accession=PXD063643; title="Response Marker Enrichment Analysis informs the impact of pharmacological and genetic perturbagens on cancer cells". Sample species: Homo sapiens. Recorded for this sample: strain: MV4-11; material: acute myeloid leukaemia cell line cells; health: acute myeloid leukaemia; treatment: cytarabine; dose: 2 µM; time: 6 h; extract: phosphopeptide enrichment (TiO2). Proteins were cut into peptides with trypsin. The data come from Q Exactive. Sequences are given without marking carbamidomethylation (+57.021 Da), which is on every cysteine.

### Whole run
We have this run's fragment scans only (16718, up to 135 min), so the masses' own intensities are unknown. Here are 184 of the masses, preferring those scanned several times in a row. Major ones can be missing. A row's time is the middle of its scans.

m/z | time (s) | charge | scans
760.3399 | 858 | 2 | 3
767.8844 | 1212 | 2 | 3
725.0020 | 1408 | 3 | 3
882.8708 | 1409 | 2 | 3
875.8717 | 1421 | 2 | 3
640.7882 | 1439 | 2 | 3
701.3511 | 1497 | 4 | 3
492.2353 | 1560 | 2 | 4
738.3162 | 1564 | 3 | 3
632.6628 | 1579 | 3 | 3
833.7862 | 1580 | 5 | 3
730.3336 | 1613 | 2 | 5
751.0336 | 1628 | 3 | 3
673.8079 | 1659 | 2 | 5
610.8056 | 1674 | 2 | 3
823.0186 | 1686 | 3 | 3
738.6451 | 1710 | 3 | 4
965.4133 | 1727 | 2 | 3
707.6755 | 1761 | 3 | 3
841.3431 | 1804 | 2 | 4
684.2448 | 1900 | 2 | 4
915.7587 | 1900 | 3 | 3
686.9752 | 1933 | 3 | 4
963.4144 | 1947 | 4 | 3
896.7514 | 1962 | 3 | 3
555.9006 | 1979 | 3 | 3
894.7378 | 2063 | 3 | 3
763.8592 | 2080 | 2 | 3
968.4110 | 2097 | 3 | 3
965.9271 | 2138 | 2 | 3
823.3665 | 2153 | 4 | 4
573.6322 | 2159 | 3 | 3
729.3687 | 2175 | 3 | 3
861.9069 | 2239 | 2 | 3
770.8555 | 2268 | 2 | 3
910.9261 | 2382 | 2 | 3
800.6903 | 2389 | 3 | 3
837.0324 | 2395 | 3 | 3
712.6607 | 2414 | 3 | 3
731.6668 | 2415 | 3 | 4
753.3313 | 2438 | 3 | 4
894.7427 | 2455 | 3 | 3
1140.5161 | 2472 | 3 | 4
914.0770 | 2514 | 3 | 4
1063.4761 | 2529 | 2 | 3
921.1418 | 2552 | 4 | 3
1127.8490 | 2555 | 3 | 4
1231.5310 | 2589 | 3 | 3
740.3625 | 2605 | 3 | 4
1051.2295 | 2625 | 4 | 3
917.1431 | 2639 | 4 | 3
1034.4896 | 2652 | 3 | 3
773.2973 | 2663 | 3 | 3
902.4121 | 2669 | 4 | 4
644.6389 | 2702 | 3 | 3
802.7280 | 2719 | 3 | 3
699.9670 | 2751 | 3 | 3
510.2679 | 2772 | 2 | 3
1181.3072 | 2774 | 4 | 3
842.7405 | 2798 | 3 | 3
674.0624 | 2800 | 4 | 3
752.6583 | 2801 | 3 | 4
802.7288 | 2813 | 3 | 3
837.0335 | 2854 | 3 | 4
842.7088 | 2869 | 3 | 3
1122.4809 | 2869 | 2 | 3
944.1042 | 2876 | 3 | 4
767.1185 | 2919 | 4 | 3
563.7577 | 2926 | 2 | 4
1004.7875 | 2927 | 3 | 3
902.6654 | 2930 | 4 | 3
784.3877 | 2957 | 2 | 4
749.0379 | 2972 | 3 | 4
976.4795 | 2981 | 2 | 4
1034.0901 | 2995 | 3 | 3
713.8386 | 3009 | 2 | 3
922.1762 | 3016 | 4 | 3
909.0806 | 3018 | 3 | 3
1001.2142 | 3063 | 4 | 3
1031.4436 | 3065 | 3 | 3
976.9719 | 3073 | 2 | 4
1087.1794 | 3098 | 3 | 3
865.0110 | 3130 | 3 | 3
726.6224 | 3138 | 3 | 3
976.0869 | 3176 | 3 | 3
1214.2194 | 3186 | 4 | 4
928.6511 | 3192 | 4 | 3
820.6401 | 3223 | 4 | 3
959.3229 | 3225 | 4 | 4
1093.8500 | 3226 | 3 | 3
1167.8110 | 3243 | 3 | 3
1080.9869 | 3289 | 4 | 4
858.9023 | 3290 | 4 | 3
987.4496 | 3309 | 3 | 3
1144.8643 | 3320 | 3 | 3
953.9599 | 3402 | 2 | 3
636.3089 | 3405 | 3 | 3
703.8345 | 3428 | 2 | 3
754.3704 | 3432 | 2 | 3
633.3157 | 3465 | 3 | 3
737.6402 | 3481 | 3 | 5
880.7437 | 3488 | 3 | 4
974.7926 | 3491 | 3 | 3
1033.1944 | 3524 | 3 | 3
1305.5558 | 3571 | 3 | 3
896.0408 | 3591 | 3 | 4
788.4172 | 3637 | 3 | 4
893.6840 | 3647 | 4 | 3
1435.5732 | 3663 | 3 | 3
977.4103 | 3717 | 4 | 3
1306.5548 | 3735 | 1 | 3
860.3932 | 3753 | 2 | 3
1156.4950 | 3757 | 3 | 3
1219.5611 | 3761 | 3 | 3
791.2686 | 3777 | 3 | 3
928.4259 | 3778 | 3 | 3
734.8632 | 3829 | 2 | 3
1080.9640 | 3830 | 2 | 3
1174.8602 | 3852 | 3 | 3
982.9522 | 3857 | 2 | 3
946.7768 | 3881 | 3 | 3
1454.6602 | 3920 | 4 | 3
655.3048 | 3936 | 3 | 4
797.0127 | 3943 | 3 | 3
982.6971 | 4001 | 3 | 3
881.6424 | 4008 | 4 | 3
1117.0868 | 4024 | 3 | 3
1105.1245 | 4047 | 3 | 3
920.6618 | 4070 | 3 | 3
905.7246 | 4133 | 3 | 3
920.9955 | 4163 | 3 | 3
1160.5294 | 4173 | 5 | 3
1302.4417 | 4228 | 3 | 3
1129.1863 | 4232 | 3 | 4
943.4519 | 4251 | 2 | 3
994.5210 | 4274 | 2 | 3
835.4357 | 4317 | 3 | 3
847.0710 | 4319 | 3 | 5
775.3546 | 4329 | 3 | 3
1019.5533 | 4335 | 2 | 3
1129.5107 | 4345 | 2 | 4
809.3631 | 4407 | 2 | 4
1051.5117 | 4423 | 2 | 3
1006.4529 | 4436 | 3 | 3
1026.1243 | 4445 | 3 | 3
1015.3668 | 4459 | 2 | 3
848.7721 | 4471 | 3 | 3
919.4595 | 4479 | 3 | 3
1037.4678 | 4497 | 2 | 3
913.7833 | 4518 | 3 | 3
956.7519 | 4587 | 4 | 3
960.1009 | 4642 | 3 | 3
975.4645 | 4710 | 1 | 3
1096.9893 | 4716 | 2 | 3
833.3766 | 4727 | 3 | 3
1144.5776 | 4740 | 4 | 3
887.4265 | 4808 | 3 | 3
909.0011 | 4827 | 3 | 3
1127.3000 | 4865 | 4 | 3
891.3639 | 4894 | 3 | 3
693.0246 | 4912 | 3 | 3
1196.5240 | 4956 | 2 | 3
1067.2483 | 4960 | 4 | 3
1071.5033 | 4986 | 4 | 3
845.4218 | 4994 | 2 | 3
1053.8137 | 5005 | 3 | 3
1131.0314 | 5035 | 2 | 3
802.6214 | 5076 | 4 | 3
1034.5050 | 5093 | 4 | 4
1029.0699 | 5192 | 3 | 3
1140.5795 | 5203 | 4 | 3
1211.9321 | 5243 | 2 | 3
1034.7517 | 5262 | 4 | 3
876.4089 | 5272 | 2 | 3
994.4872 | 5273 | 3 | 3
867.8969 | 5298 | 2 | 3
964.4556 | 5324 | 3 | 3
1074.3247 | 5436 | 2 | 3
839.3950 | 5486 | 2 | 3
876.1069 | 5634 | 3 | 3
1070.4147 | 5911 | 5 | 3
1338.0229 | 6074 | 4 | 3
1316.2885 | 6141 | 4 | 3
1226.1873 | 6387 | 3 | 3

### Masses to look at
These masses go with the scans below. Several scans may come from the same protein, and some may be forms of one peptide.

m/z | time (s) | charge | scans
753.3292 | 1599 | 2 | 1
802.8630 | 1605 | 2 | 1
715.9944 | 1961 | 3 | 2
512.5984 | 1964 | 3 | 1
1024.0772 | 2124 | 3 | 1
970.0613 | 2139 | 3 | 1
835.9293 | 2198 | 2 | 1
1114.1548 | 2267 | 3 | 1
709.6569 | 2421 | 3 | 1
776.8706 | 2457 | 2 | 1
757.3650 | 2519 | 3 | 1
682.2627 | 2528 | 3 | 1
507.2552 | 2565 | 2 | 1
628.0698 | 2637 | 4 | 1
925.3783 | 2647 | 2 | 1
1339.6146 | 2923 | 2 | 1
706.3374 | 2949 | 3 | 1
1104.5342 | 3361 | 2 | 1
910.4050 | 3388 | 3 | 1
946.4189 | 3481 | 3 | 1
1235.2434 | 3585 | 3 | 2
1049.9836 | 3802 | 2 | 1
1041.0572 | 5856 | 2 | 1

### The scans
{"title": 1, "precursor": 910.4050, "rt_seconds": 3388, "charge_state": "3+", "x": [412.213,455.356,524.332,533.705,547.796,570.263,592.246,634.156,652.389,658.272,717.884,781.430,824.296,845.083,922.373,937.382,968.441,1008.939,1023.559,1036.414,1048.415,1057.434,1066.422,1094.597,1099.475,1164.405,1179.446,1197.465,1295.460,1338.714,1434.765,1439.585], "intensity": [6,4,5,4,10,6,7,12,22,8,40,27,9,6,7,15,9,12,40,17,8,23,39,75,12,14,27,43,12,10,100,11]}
Peak annotations: 524.332 is y4, 533.705 is b9-H3PO4^2+, 547.796 is y10^2+, 570.263 is b5-H3PO4, 652.389 is y6, 717.884 is y14^2+, 781.430 is y7, 824.296 is b7-H3PO4, 937.382 is b8-H3PO4, 1023.559 is y9, 1066.422 is b9-H3PO4, 1094.597 is y10, 1164.405 is b9, 1197.465 is b10-H3PO4, 1295.460 is b10, 1434.765 is y14
Candidates, best first: {"RQESS[Phospho]SS[Phospho]LEMPSGVALEEGAHVLR": 0.25, "RQESS[Phospho]S[Phospho]SLEMPSGVALEEGAHVLR": 0.20, "RQES[Phospho]SSS[Phospho]LEMPSGVALEEGAHVLR": 0.15, "RQESSS[Phospho]S[Phospho]LEMPSGVALEEGAHVLR": 0.15}
Positional isomers that this scan does not fully resolve.
Protein: Trafficking protein particle complex subunit 10 (TRAPPC10, P48553), if the peptide is right

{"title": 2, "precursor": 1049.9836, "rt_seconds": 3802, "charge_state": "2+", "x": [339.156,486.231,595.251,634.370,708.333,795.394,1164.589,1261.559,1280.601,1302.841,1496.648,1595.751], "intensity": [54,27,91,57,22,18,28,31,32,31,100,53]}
Peak annotations: 486.231 is b4-H2O, 595.251 is y5, 708.333 is y6, 1280.601 is y11, 1496.648 is y13, 1595.751 is y14
Candidates, best first: {"ELNFVTDSVEQELPSS[Phospho]PK": 0.75, "ELNFVTDSVEQELPS[Phospho]SPK": 0.15}
Positional isomers that this scan does not fully resolve.
Protein: Centrosomal protein of 76 kDa (CEP76, Q8TAP6)

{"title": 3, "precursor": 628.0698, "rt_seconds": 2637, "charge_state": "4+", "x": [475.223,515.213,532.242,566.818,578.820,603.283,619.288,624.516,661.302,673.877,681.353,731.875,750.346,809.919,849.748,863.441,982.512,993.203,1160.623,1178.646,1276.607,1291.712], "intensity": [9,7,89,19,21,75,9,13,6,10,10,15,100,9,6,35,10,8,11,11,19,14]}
Peak annotations: 475.223 is y4, 515.213 is y5-NH3, 532.242 is y5, 603.283 is y6, 750.346 is y7, 863.441 is y8, 1178.646 is b11-H2O
Candidates, best first: {"GVTIPYRPKPSSS[Phospho]PVIFAGGQDR": 0.30, "GVTIPYRPKPSS[Phospho]SPVIFAGGQDR": 0.10, "GVTIPYRPKPS[Phospho]SSPVIFAGGQDR": 0.05, "GVT[Phospho]IPYRPKPSSSPVIFAGGQDR": 0.05}
Positional isomers that this scan does not fully resolve.
Protein: Poly(rC)-binding protein 2 (PCBP2, Q15366), if the peptide is right

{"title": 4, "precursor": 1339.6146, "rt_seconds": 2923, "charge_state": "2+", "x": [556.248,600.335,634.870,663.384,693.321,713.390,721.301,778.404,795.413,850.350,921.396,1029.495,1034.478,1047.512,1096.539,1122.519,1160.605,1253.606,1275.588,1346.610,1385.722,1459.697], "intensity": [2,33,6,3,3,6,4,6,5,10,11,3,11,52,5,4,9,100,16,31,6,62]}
Peak annotations: 556.248 is y4, 1122.519 is b9, 1346.610 is y11, 1459.697 is y12
Candidates, best first: {"VDVYGRS[Phospho]HKPLPKGTM[Oxidation]METLS[Phospho]R": 0.20, "VDVY[Phospho]GRSHKPLPKGTM[Oxidation]METLS[Phospho]R": 0.10, "VDVYGRS[Phospho]HKPLPKGTM[Oxidation]MET[Phospho]LSR": 0.10, "VDVY[Phospho]GRSHKPLPKGTM[Oxidation]MET[Phospho]LSR": 0.05}
Positional isomers that this scan does not fully resolve.
Protein: 3-galactosyl-N-acetylglucosaminide 4-alpha-L-fucosyltransferase FUT3 (FUT3, P21217) (or a close relative), if the peptide is right

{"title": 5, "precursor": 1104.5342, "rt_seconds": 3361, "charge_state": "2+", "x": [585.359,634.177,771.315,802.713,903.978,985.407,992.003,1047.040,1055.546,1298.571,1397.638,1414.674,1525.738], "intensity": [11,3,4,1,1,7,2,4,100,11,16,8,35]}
Peak annotations: 1055.546 is p-H3PO4^2+, 1298.571 is b10, 1397.638 is b11
Candidates, best first: {"LTRS[Phospho]LPCQVYVNHGENLK": 0.30, "LT[Phospho]RSLPCQVYVNHGENLK": 0.15, "LTRSLPCQVY[Phospho]VNHGENLK": 0.10}
Positional isomers that this scan does not fully resolve.
Protein: Mediator of RNA polymerase II transcription subunit 25 (MED25, Q71SY5), if the peptide is right

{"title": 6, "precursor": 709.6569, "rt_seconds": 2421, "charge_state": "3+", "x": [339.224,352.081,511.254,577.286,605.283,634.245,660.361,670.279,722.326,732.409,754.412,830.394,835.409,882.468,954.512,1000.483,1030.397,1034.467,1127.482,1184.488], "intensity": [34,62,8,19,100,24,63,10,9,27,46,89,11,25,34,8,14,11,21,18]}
Peak annotations: 577.286 is a5, 605.283 is b5, 670.279 is y5, 732.409 is b7-H3PO4, 830.394 is b7, 1000.483 is b9, 1030.397 is y9, 1127.482 is y10, 1184.488 is y11
Candidates, best first: {"RLS[Phospho]PAPQLGPSSDAHTSYY": 0.90}
Protein: SUN domain-containing protein 2 (SUN2, Q9UH99)

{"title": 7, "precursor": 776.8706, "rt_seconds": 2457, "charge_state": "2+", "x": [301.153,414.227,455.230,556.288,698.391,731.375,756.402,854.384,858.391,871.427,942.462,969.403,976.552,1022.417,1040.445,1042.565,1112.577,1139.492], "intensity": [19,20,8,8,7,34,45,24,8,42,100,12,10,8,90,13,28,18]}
Peak annotations: 414.227 is b5, 455.230 is y4-H3PO4, 556.288 is y5-H3PO4, 756.402 is y7-H3PO4, 854.384 is y7, 871.427 is y8-H3PO4, 942.462 is y9-H3PO4, 969.403 is y8, 1022.417 is y9-H2O, 1040.445 is y9, 1112.577 is y11-H3PO4, 1139.492 is y10
Candidates, best first: {"ALSAAVADSLTNS[Phospho]PR": 0.90, "ALSAAVADSLT[Phospho]NSPR": 0.10}
Positional isomers that this scan does not fully resolve.
Protein: Genetic suppressor element 1 (GSE1, Q14687)

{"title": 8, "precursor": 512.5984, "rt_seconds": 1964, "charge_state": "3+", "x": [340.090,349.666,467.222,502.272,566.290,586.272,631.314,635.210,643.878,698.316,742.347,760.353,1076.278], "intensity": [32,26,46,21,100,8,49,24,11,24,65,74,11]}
Peak annotations: 467.222 is b4, 502.272 is y4, 566.290 is b5, 631.314 is y5, 742.347 is y6-H2O, 760.353 is y6
Candidates, best first: {"SHLEVPLEENVNR": 0.90}
Protein: Coiled-coil domain-containing protein 124 (CCDC124, Q96CT7)

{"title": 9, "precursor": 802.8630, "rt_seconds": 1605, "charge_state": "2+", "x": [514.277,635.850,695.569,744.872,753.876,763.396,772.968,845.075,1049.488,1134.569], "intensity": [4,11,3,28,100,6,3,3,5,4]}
Peak annotations: 514.277 is y4, 753.876 is p-H3PO4^2+, 1134.569 is y10
Candidates, best first: {"RFS[Phospho]GTAVYENPQR": 0.40, "RFSGT[Phospho]AVYENPQR": 0.10}
Positional isomers that this scan does not fully resolve.
Protein: Zinc finger protein 518A (ZNF518A, Q6AHZ1), if the peptide is right

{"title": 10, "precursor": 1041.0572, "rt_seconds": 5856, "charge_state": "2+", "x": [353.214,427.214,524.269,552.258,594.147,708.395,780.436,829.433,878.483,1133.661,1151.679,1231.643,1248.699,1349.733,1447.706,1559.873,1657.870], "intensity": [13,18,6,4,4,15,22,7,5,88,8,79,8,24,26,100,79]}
Peak annotations: 353.214 is b4, 708.395 is b7, 829.433 is y11^2+, 1657.870 is y11
Candidates, best first: {"ALPAAFHTWNRLWRWR": 0.60}
Protein: Protein SFI1 homolog (SFI1, A8K8P3), if the peptide is right

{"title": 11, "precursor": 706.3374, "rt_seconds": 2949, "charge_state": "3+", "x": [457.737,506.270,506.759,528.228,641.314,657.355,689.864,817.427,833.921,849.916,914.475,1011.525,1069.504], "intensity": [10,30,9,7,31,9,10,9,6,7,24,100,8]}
Peak annotations: 457.737 is y7^2+, 506.270 is y8^2+, 528.228 is b5-H3PO4, 641.314 is b6-H3PO4, 689.864 is y12^2+, 817.427 is y6, 914.475 is y7, 1011.525 is y8
Candidates, best first: {"S[Phospho]ESLELPQAAPPQIYHEK": 0.55, "SES[Phospho]LELPQAAPPQIYHEK": 0.35}
Positional isomers that this scan does not fully resolve.
Protein: Josephin-1 (JOSD1, Q15040)

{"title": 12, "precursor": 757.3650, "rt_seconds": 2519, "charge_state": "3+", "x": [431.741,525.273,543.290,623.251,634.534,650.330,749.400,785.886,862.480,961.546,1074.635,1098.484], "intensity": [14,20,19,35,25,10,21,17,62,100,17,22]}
Peak annotations: 431.741 is b8^2+, 525.273 is y5-H3PO4, 623.251 is y5, 650.330 is b6, 749.400 is b7, 862.480 is b8, 961.546 is b9, 1074.635 is b10, 1098.484 is y10-H3PO4
Candidates, best first: {"RPPSPDVIVLSDNEQPSS[Phospho]PR": 0.70, "RPPSPDVIVLSDNEQPS[Phospho]SPR": 0.10, "RPPSPDVIVLS[Phospho]DNEQPSSPR": 0.05}
Positional isomers that this scan does not fully resolve.
Protein: Transcriptional repressor p66-alpha (GATAD2A, Q86YP4)

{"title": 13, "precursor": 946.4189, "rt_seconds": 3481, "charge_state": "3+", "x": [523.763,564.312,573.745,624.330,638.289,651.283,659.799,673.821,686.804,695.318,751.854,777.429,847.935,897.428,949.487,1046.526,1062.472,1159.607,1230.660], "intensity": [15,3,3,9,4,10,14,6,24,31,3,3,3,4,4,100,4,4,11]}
Peak annotations: 1046.526 is b10, 1159.607 is b11, 1230.660 is b12
Candidates, best first: {"GALVLGYEGWLAGY[Phospho]QM[Oxidation]NFETAKS[Phospho]R": 0.20, "GALVLGYEGWLAGYQM[Oxidation]NFET[Phospho]AKS[Phospho]R": 0.20, "GALVLGYEGWLAGY[Phospho]QM[Oxidation]NFET[Phospho]AKSR": 0.10}
Positional isomers that this scan does not fully resolve.
Protein: Non-selective voltage-gated ion channel VDAC1 (VDAC1, P21796), if the peptide is right

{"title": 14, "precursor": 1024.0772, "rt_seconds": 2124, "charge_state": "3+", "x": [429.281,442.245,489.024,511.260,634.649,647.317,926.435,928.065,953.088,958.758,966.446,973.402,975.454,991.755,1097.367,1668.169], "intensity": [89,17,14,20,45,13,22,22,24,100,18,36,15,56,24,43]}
Peak annotations: 429.281 is y4, 442.245 is b4, 511.260 is b5-H3PO4, 973.402 is b9-H3PO4
Candidates, best first: {"GRLDS[Phospho]SEMDHSENEDYTMSS[Phospho]PLPGKK": 0.20, "GRLDS[Phospho]SEMDHSENEDYTMS[Phospho]SPLPGKK": 0.10, "GRLDSS[Phospho]EMDHSENEDYTMSS[Phospho]PLPGKK": 0.05, "GRLDS[Phospho]SEMDHS[Phospho]ENEDYTMSSPLPGKK": 0.05}
Positional isomers that this scan does not fully resolve.
Protein: Sister chromatid cohesion protein PDS5 homolog B (PDS5B, Q9NTI5), if the peptide is right

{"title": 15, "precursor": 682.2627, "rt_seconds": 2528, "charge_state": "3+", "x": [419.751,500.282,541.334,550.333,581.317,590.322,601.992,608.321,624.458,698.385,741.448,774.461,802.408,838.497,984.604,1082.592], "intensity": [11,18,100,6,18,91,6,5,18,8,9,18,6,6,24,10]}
Peak annotations: 500.282 is y4, 698.385 is y6
Candidates, best first: {"M[Oxidation]S[Phospho]CFSRPSMS[Phospho]PTPLDR": 0.20, "M[Oxidation]SCFS[Phospho]RPSMS[Phospho]PTPLDR": 0.15, "M[Oxidation]SCFSRPS[Phospho]MS[Phospho]PTPLDR": 0.10}
Positional isomers that this scan does not fully resolve.
Protein: Serine/arginine repetitive matrix protein 2 (SRRM2, Q9UQ35), if the peptide is right

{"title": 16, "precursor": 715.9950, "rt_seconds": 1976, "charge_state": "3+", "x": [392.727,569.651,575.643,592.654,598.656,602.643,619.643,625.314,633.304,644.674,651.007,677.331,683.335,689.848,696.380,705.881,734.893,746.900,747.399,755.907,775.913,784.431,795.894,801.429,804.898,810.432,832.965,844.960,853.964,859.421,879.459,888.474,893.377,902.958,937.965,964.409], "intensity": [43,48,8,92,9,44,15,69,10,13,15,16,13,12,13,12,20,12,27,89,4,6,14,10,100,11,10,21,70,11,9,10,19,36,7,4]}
Peak annotations: 392.727 is y6^2+, 633.304 is y10^2+, 683.335 is p-H3PO4^3+, 689.848 is y11^2+, 755.907 is y13-H3PO4^2+, 784.431 is y6, 795.894 is y13-H2O^2+, 804.898 is y13^2+, 853.964 is y15-H3PO4^2+, 902.958 is y15^2+
Candidates, best first: {"SSS[Phospho]PVTELASRS[Phospho]PIRQDR": 0.70, "S[Phospho]SSPVTELASRS[Phospho]PIRQDR": 0.10, "SSS[Phospho]PVTELAS[Phospho]RSPIRQDR": 0.05}
Positional isomers that this scan does not fully resolve.
Protein: Serine/arginine repetitive matrix protein 2 (SRRM2, Q9UQ35)

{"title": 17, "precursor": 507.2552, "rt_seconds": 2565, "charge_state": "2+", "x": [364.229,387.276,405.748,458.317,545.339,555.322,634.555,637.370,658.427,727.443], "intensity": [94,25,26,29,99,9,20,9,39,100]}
Peak annotations: 364.229 is y7-H3PO4^2+, 387.276 is y3, 458.317 is y4, 545.339 is y5, 658.427 is y6, 727.443 is y7-H3PO4
Candidates, best first: {"STS[Phospho]LSALVR": 0.95}
Protein: DENN domain-containing protein 4C (DENND4C, Q5VZ89)

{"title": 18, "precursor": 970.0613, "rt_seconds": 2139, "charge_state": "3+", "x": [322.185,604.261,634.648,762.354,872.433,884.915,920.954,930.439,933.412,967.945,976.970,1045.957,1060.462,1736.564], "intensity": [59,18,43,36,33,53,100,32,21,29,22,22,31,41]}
Peak annotations: 322.185 is y2, 604.261 is b6, 762.354 is y6, 884.915 is y16-H3PO4^2+, 930.439 is y8, 976.970 is y18-H3PO4^2+, 1060.462 is y19-H3PO4^2+
Candidates, best first: {"VDSSTNSS[Phospho]PSPQQSESLS[Phospho]PAHTSDFR": 0.50, "VDSSTNSS[Phospho]PSPQQSES[Phospho]LSPAHTSDFR": 0.15, "VDSSTNSSPS[Phospho]PQQSESLS[Phospho]PAHTSDFR": 0.10, "VDSSTNSS[Phospho]PSPQQS[Phospho]ESLSPAHTSDFR": 0.05}
Positional isomers that this scan does not fully resolve.
Protein: B-cell CLL/lymphoma 7 protein family member B (BCL7B, Q9BQE9), if the peptide is right

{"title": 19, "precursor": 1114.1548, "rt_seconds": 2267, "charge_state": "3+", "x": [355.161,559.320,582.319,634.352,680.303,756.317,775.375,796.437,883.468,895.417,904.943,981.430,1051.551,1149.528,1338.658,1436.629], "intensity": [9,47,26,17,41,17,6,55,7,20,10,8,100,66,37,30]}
Peak annotations: 355.161 is internal PQE, 559.320 is y5, 582.319 is b6-H3PO4, 680.303 is b6, 796.437 is y8-H3PO4, 883.468 is y9-H3PO4, 981.430 is y9, 1051.551 is y11-H3PO4, 1149.528 is y11, 1338.658 is b14-H3PO4, 1436.629 is b14
Candidates, best first: {"KAS[Phospho]VVDPSTESSPAPQEGSEQPASPAS[Phospho]PLSSR": 0.55}
Protein: TBC1 domain family member 9B (TBC1D9B, Q66K14), if the peptide is right

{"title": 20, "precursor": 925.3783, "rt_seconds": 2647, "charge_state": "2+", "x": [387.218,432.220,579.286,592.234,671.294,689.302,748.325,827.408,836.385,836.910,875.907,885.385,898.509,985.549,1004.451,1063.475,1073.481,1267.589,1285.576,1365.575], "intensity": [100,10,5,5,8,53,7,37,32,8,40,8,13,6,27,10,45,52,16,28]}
Peak annotations: 387.218 is b3-H3PO4, 432.220 is y6, 689.302 is y8, 748.325 is b6-H3PO4, 836.385 is y9, 1004.451 is y11, 1063.475 is b9-H3PO4, 1073.481 is y12-H3PO4, 1267.589 is y14-H3PO4, 1365.575 is y14
Candidates, best first: {"RFT[Phospho]PPS[Phospho]PAFPCGGGGGK": 0.90}
Protein: Runt-related transcription factor 3 (RUNX3, Q13761)

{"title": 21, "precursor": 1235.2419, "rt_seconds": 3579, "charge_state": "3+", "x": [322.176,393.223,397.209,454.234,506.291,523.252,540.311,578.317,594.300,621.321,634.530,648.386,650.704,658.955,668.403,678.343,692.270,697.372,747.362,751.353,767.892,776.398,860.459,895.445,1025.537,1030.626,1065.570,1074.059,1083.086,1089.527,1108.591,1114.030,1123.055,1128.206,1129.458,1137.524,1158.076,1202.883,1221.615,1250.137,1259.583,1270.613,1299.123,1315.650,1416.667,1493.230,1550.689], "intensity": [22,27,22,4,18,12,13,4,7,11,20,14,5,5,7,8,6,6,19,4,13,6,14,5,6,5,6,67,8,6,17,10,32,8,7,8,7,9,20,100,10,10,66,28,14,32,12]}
Peak annotations: 322.176 is b3, 397.209 is internal PALD, 506.291 is b5, 523.252 is internal PPAQE, 540.311 is y5, 621.321 is b6, 648.386 is y12-H3PO4^2+, 668.403 is y6, 678.343 is b7, 697.372 is y12^2+, 747.362 is b8-H2O, 860.459 is b9-H2O, 1025.537 is y19-H3PO4^2+, 1030.626 is y9, 1074.059 is y20-H3PO4^2+, 1114.030 is y20-H2O^2+, 1123.055 is y20^2+, 1270.613 is y23-H3PO4^2+, 1299.123 is y24-H3PO4^2+, 1493.230 is y28-H3PO4^2+
Candidates, best first: {"[Gln->pyro-Glu]-QLPALDGSLMGPES[Phospho]PPAQEEEAPVS[Phospho]PHKKPAPQK": 0.85}
Protein: Protein KRI1 homolog (KRI1, Q8N9T8)

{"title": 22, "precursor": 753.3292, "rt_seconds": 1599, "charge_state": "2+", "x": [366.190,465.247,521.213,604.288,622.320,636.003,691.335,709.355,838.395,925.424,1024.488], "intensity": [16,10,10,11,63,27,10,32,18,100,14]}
Peak annotations: 604.288 is y13-H3PO4^2+, 622.320 is y6, 691.335 is y7-H2O, 709.355 is y7, 838.395 is y8, 925.424 is y9, 1024.488 is y10
Candidates, best first: {"VTS[Phospho]GGVSESPSGFSK": 0.70, "VT[Phospho]SGGVSESPSGFSK": 0.20}
Positional isomers that this scan does not fully resolve.
Protein: Serine/threonine-protein kinase Chk1 (CHEK1, O14757)

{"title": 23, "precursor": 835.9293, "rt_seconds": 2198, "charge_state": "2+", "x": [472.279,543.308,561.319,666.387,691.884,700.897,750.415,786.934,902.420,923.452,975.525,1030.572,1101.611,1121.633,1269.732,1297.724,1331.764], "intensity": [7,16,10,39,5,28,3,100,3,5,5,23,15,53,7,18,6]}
Peak annotations: 472.279 is y4, 543.308 is y5, 561.319 is y10^2+, 666.387 is y12^2+, 700.897 is y13-H3PO4^2+, 786.934 is p-H3PO4^2+, 1030.572 is b10-H3PO4, 1101.611 is b11-H3PO4, 1121.633 is y10, 1297.724 is b13-H3PO4, 1331.764 is y12
Candidates, best first: {"TAS[Phospho]PLPLRPDAPVEK": 0.90}
Protein: Chromodomain-helicase-DNA-binding protein 8 (CHD8, Q9HCK8)

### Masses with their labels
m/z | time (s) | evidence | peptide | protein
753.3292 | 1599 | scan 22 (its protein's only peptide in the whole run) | VTS[Phospho]GGVSESPSGFSK (site uncertain) | CHEK1 (rests on one peptide)
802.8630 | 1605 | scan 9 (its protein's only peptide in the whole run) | RFS[Phospho]GTAVYENPQR (only a guess) | ZNF518A, if the peptide is right (rests on one peptide)
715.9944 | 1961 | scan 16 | SSS[Phospho]PVTELASRS[Phospho]PIRQDR (site uncertain) | SRRM2
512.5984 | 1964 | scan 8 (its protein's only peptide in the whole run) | SHLEVPLEENVNR | CCDC124 (rests on one peptide)
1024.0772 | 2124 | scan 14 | GRLDS[Phospho]SEMDHSENEDYTMSS[Phospho]PLPGKK (only a guess) | PDS5B, if the peptide is right
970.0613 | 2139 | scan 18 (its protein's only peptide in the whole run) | VDSSTNSS[Phospho]PSPQQSESLS[Phospho]PAHTSDFR (only a guess) | BCL7B, if the peptide is right (rests on one peptide)
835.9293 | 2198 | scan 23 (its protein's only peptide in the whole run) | TAS[Phospho]PLPLRPDAPVEK | CHD8 (rests on one peptide)
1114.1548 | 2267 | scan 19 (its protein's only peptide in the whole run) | KAS[Phospho]VVDPSTESSPAPQEGSEQPASPAS[Phospho]PLSSR (uncertain) | TBC1D9B, if the peptide is right (rests on one peptide)
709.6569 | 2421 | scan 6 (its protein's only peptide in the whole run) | RLS[Phospho]PAPQLGPSSDAHTSYY | SUN2 (rests on one peptide)
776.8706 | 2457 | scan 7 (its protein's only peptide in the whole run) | ALSAAVADSLTNS[Phospho]PR (site uncertain) | GSE1 (rests on one peptide)
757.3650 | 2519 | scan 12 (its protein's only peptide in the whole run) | RPPSPDVIVLSDNEQPSS[Phospho]PR (site uncertain) | GATAD2A (rests on one peptide)
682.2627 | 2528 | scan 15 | M[Oxidation]S[Phospho]CFSRPSMS[Phospho]PTPLDR (only a guess) | SRRM2, if the peptide is right
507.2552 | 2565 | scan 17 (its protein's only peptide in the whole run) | STS[Phospho]LSALVR | DENND4C (rests on one peptide)
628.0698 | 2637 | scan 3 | GVTIPYRPKPSSS[Phospho]PVIFAGGQDR (only a guess) | PCBP2, if the peptide is right
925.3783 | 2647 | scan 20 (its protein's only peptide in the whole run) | RFT[Phospho]PPS[Phospho]PAFPCGGGGGK | RUNX3 (rests on one peptide)
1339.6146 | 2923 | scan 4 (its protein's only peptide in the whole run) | VDVYGRS[Phospho]HKPLPKGTM[Oxidation]METLS[Phospho]R (only a guess) | FUT3 (or a close relative), if the peptide is right (rests on one peptide)
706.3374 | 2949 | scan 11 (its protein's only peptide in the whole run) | S[Phospho]ESLELPQAAPPQIYHEK (site uncertain) | JOSD1 (rests on one peptide)
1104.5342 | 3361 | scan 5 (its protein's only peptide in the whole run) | LTRS[Phospho]LPCQVYVNHGENLK (only a guess) | MED25, if the peptide is right (rests on one peptide)
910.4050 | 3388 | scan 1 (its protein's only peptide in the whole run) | RQESS[Phospho]SS[Phospho]LEMPSGVALEEGAHVLR (only a guess) | TRAPPC10, if the peptide is right (rests on one peptide)
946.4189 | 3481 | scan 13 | GALVLGYEGWLAGY[Phospho]QM[Oxidation]NFETAKS[Phospho]R (only a guess) | VDAC1, if the peptide is right
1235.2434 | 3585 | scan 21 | [Gln->pyro-Glu]-QLPALDGSLMGPES[Phospho]PPAQEEEAPVS[Phospho]PHKKPAPQK | KRI1
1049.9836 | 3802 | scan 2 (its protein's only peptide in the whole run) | ELNFVTDSVEQELPSS[Phospho]PK (site uncertain) | CEP76 (rests on one peptide)
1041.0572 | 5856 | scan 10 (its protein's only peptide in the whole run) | ALPAAFHTWNRLWRWR (uncertain) | SFI1, if the peptide is right (rests on one peptide)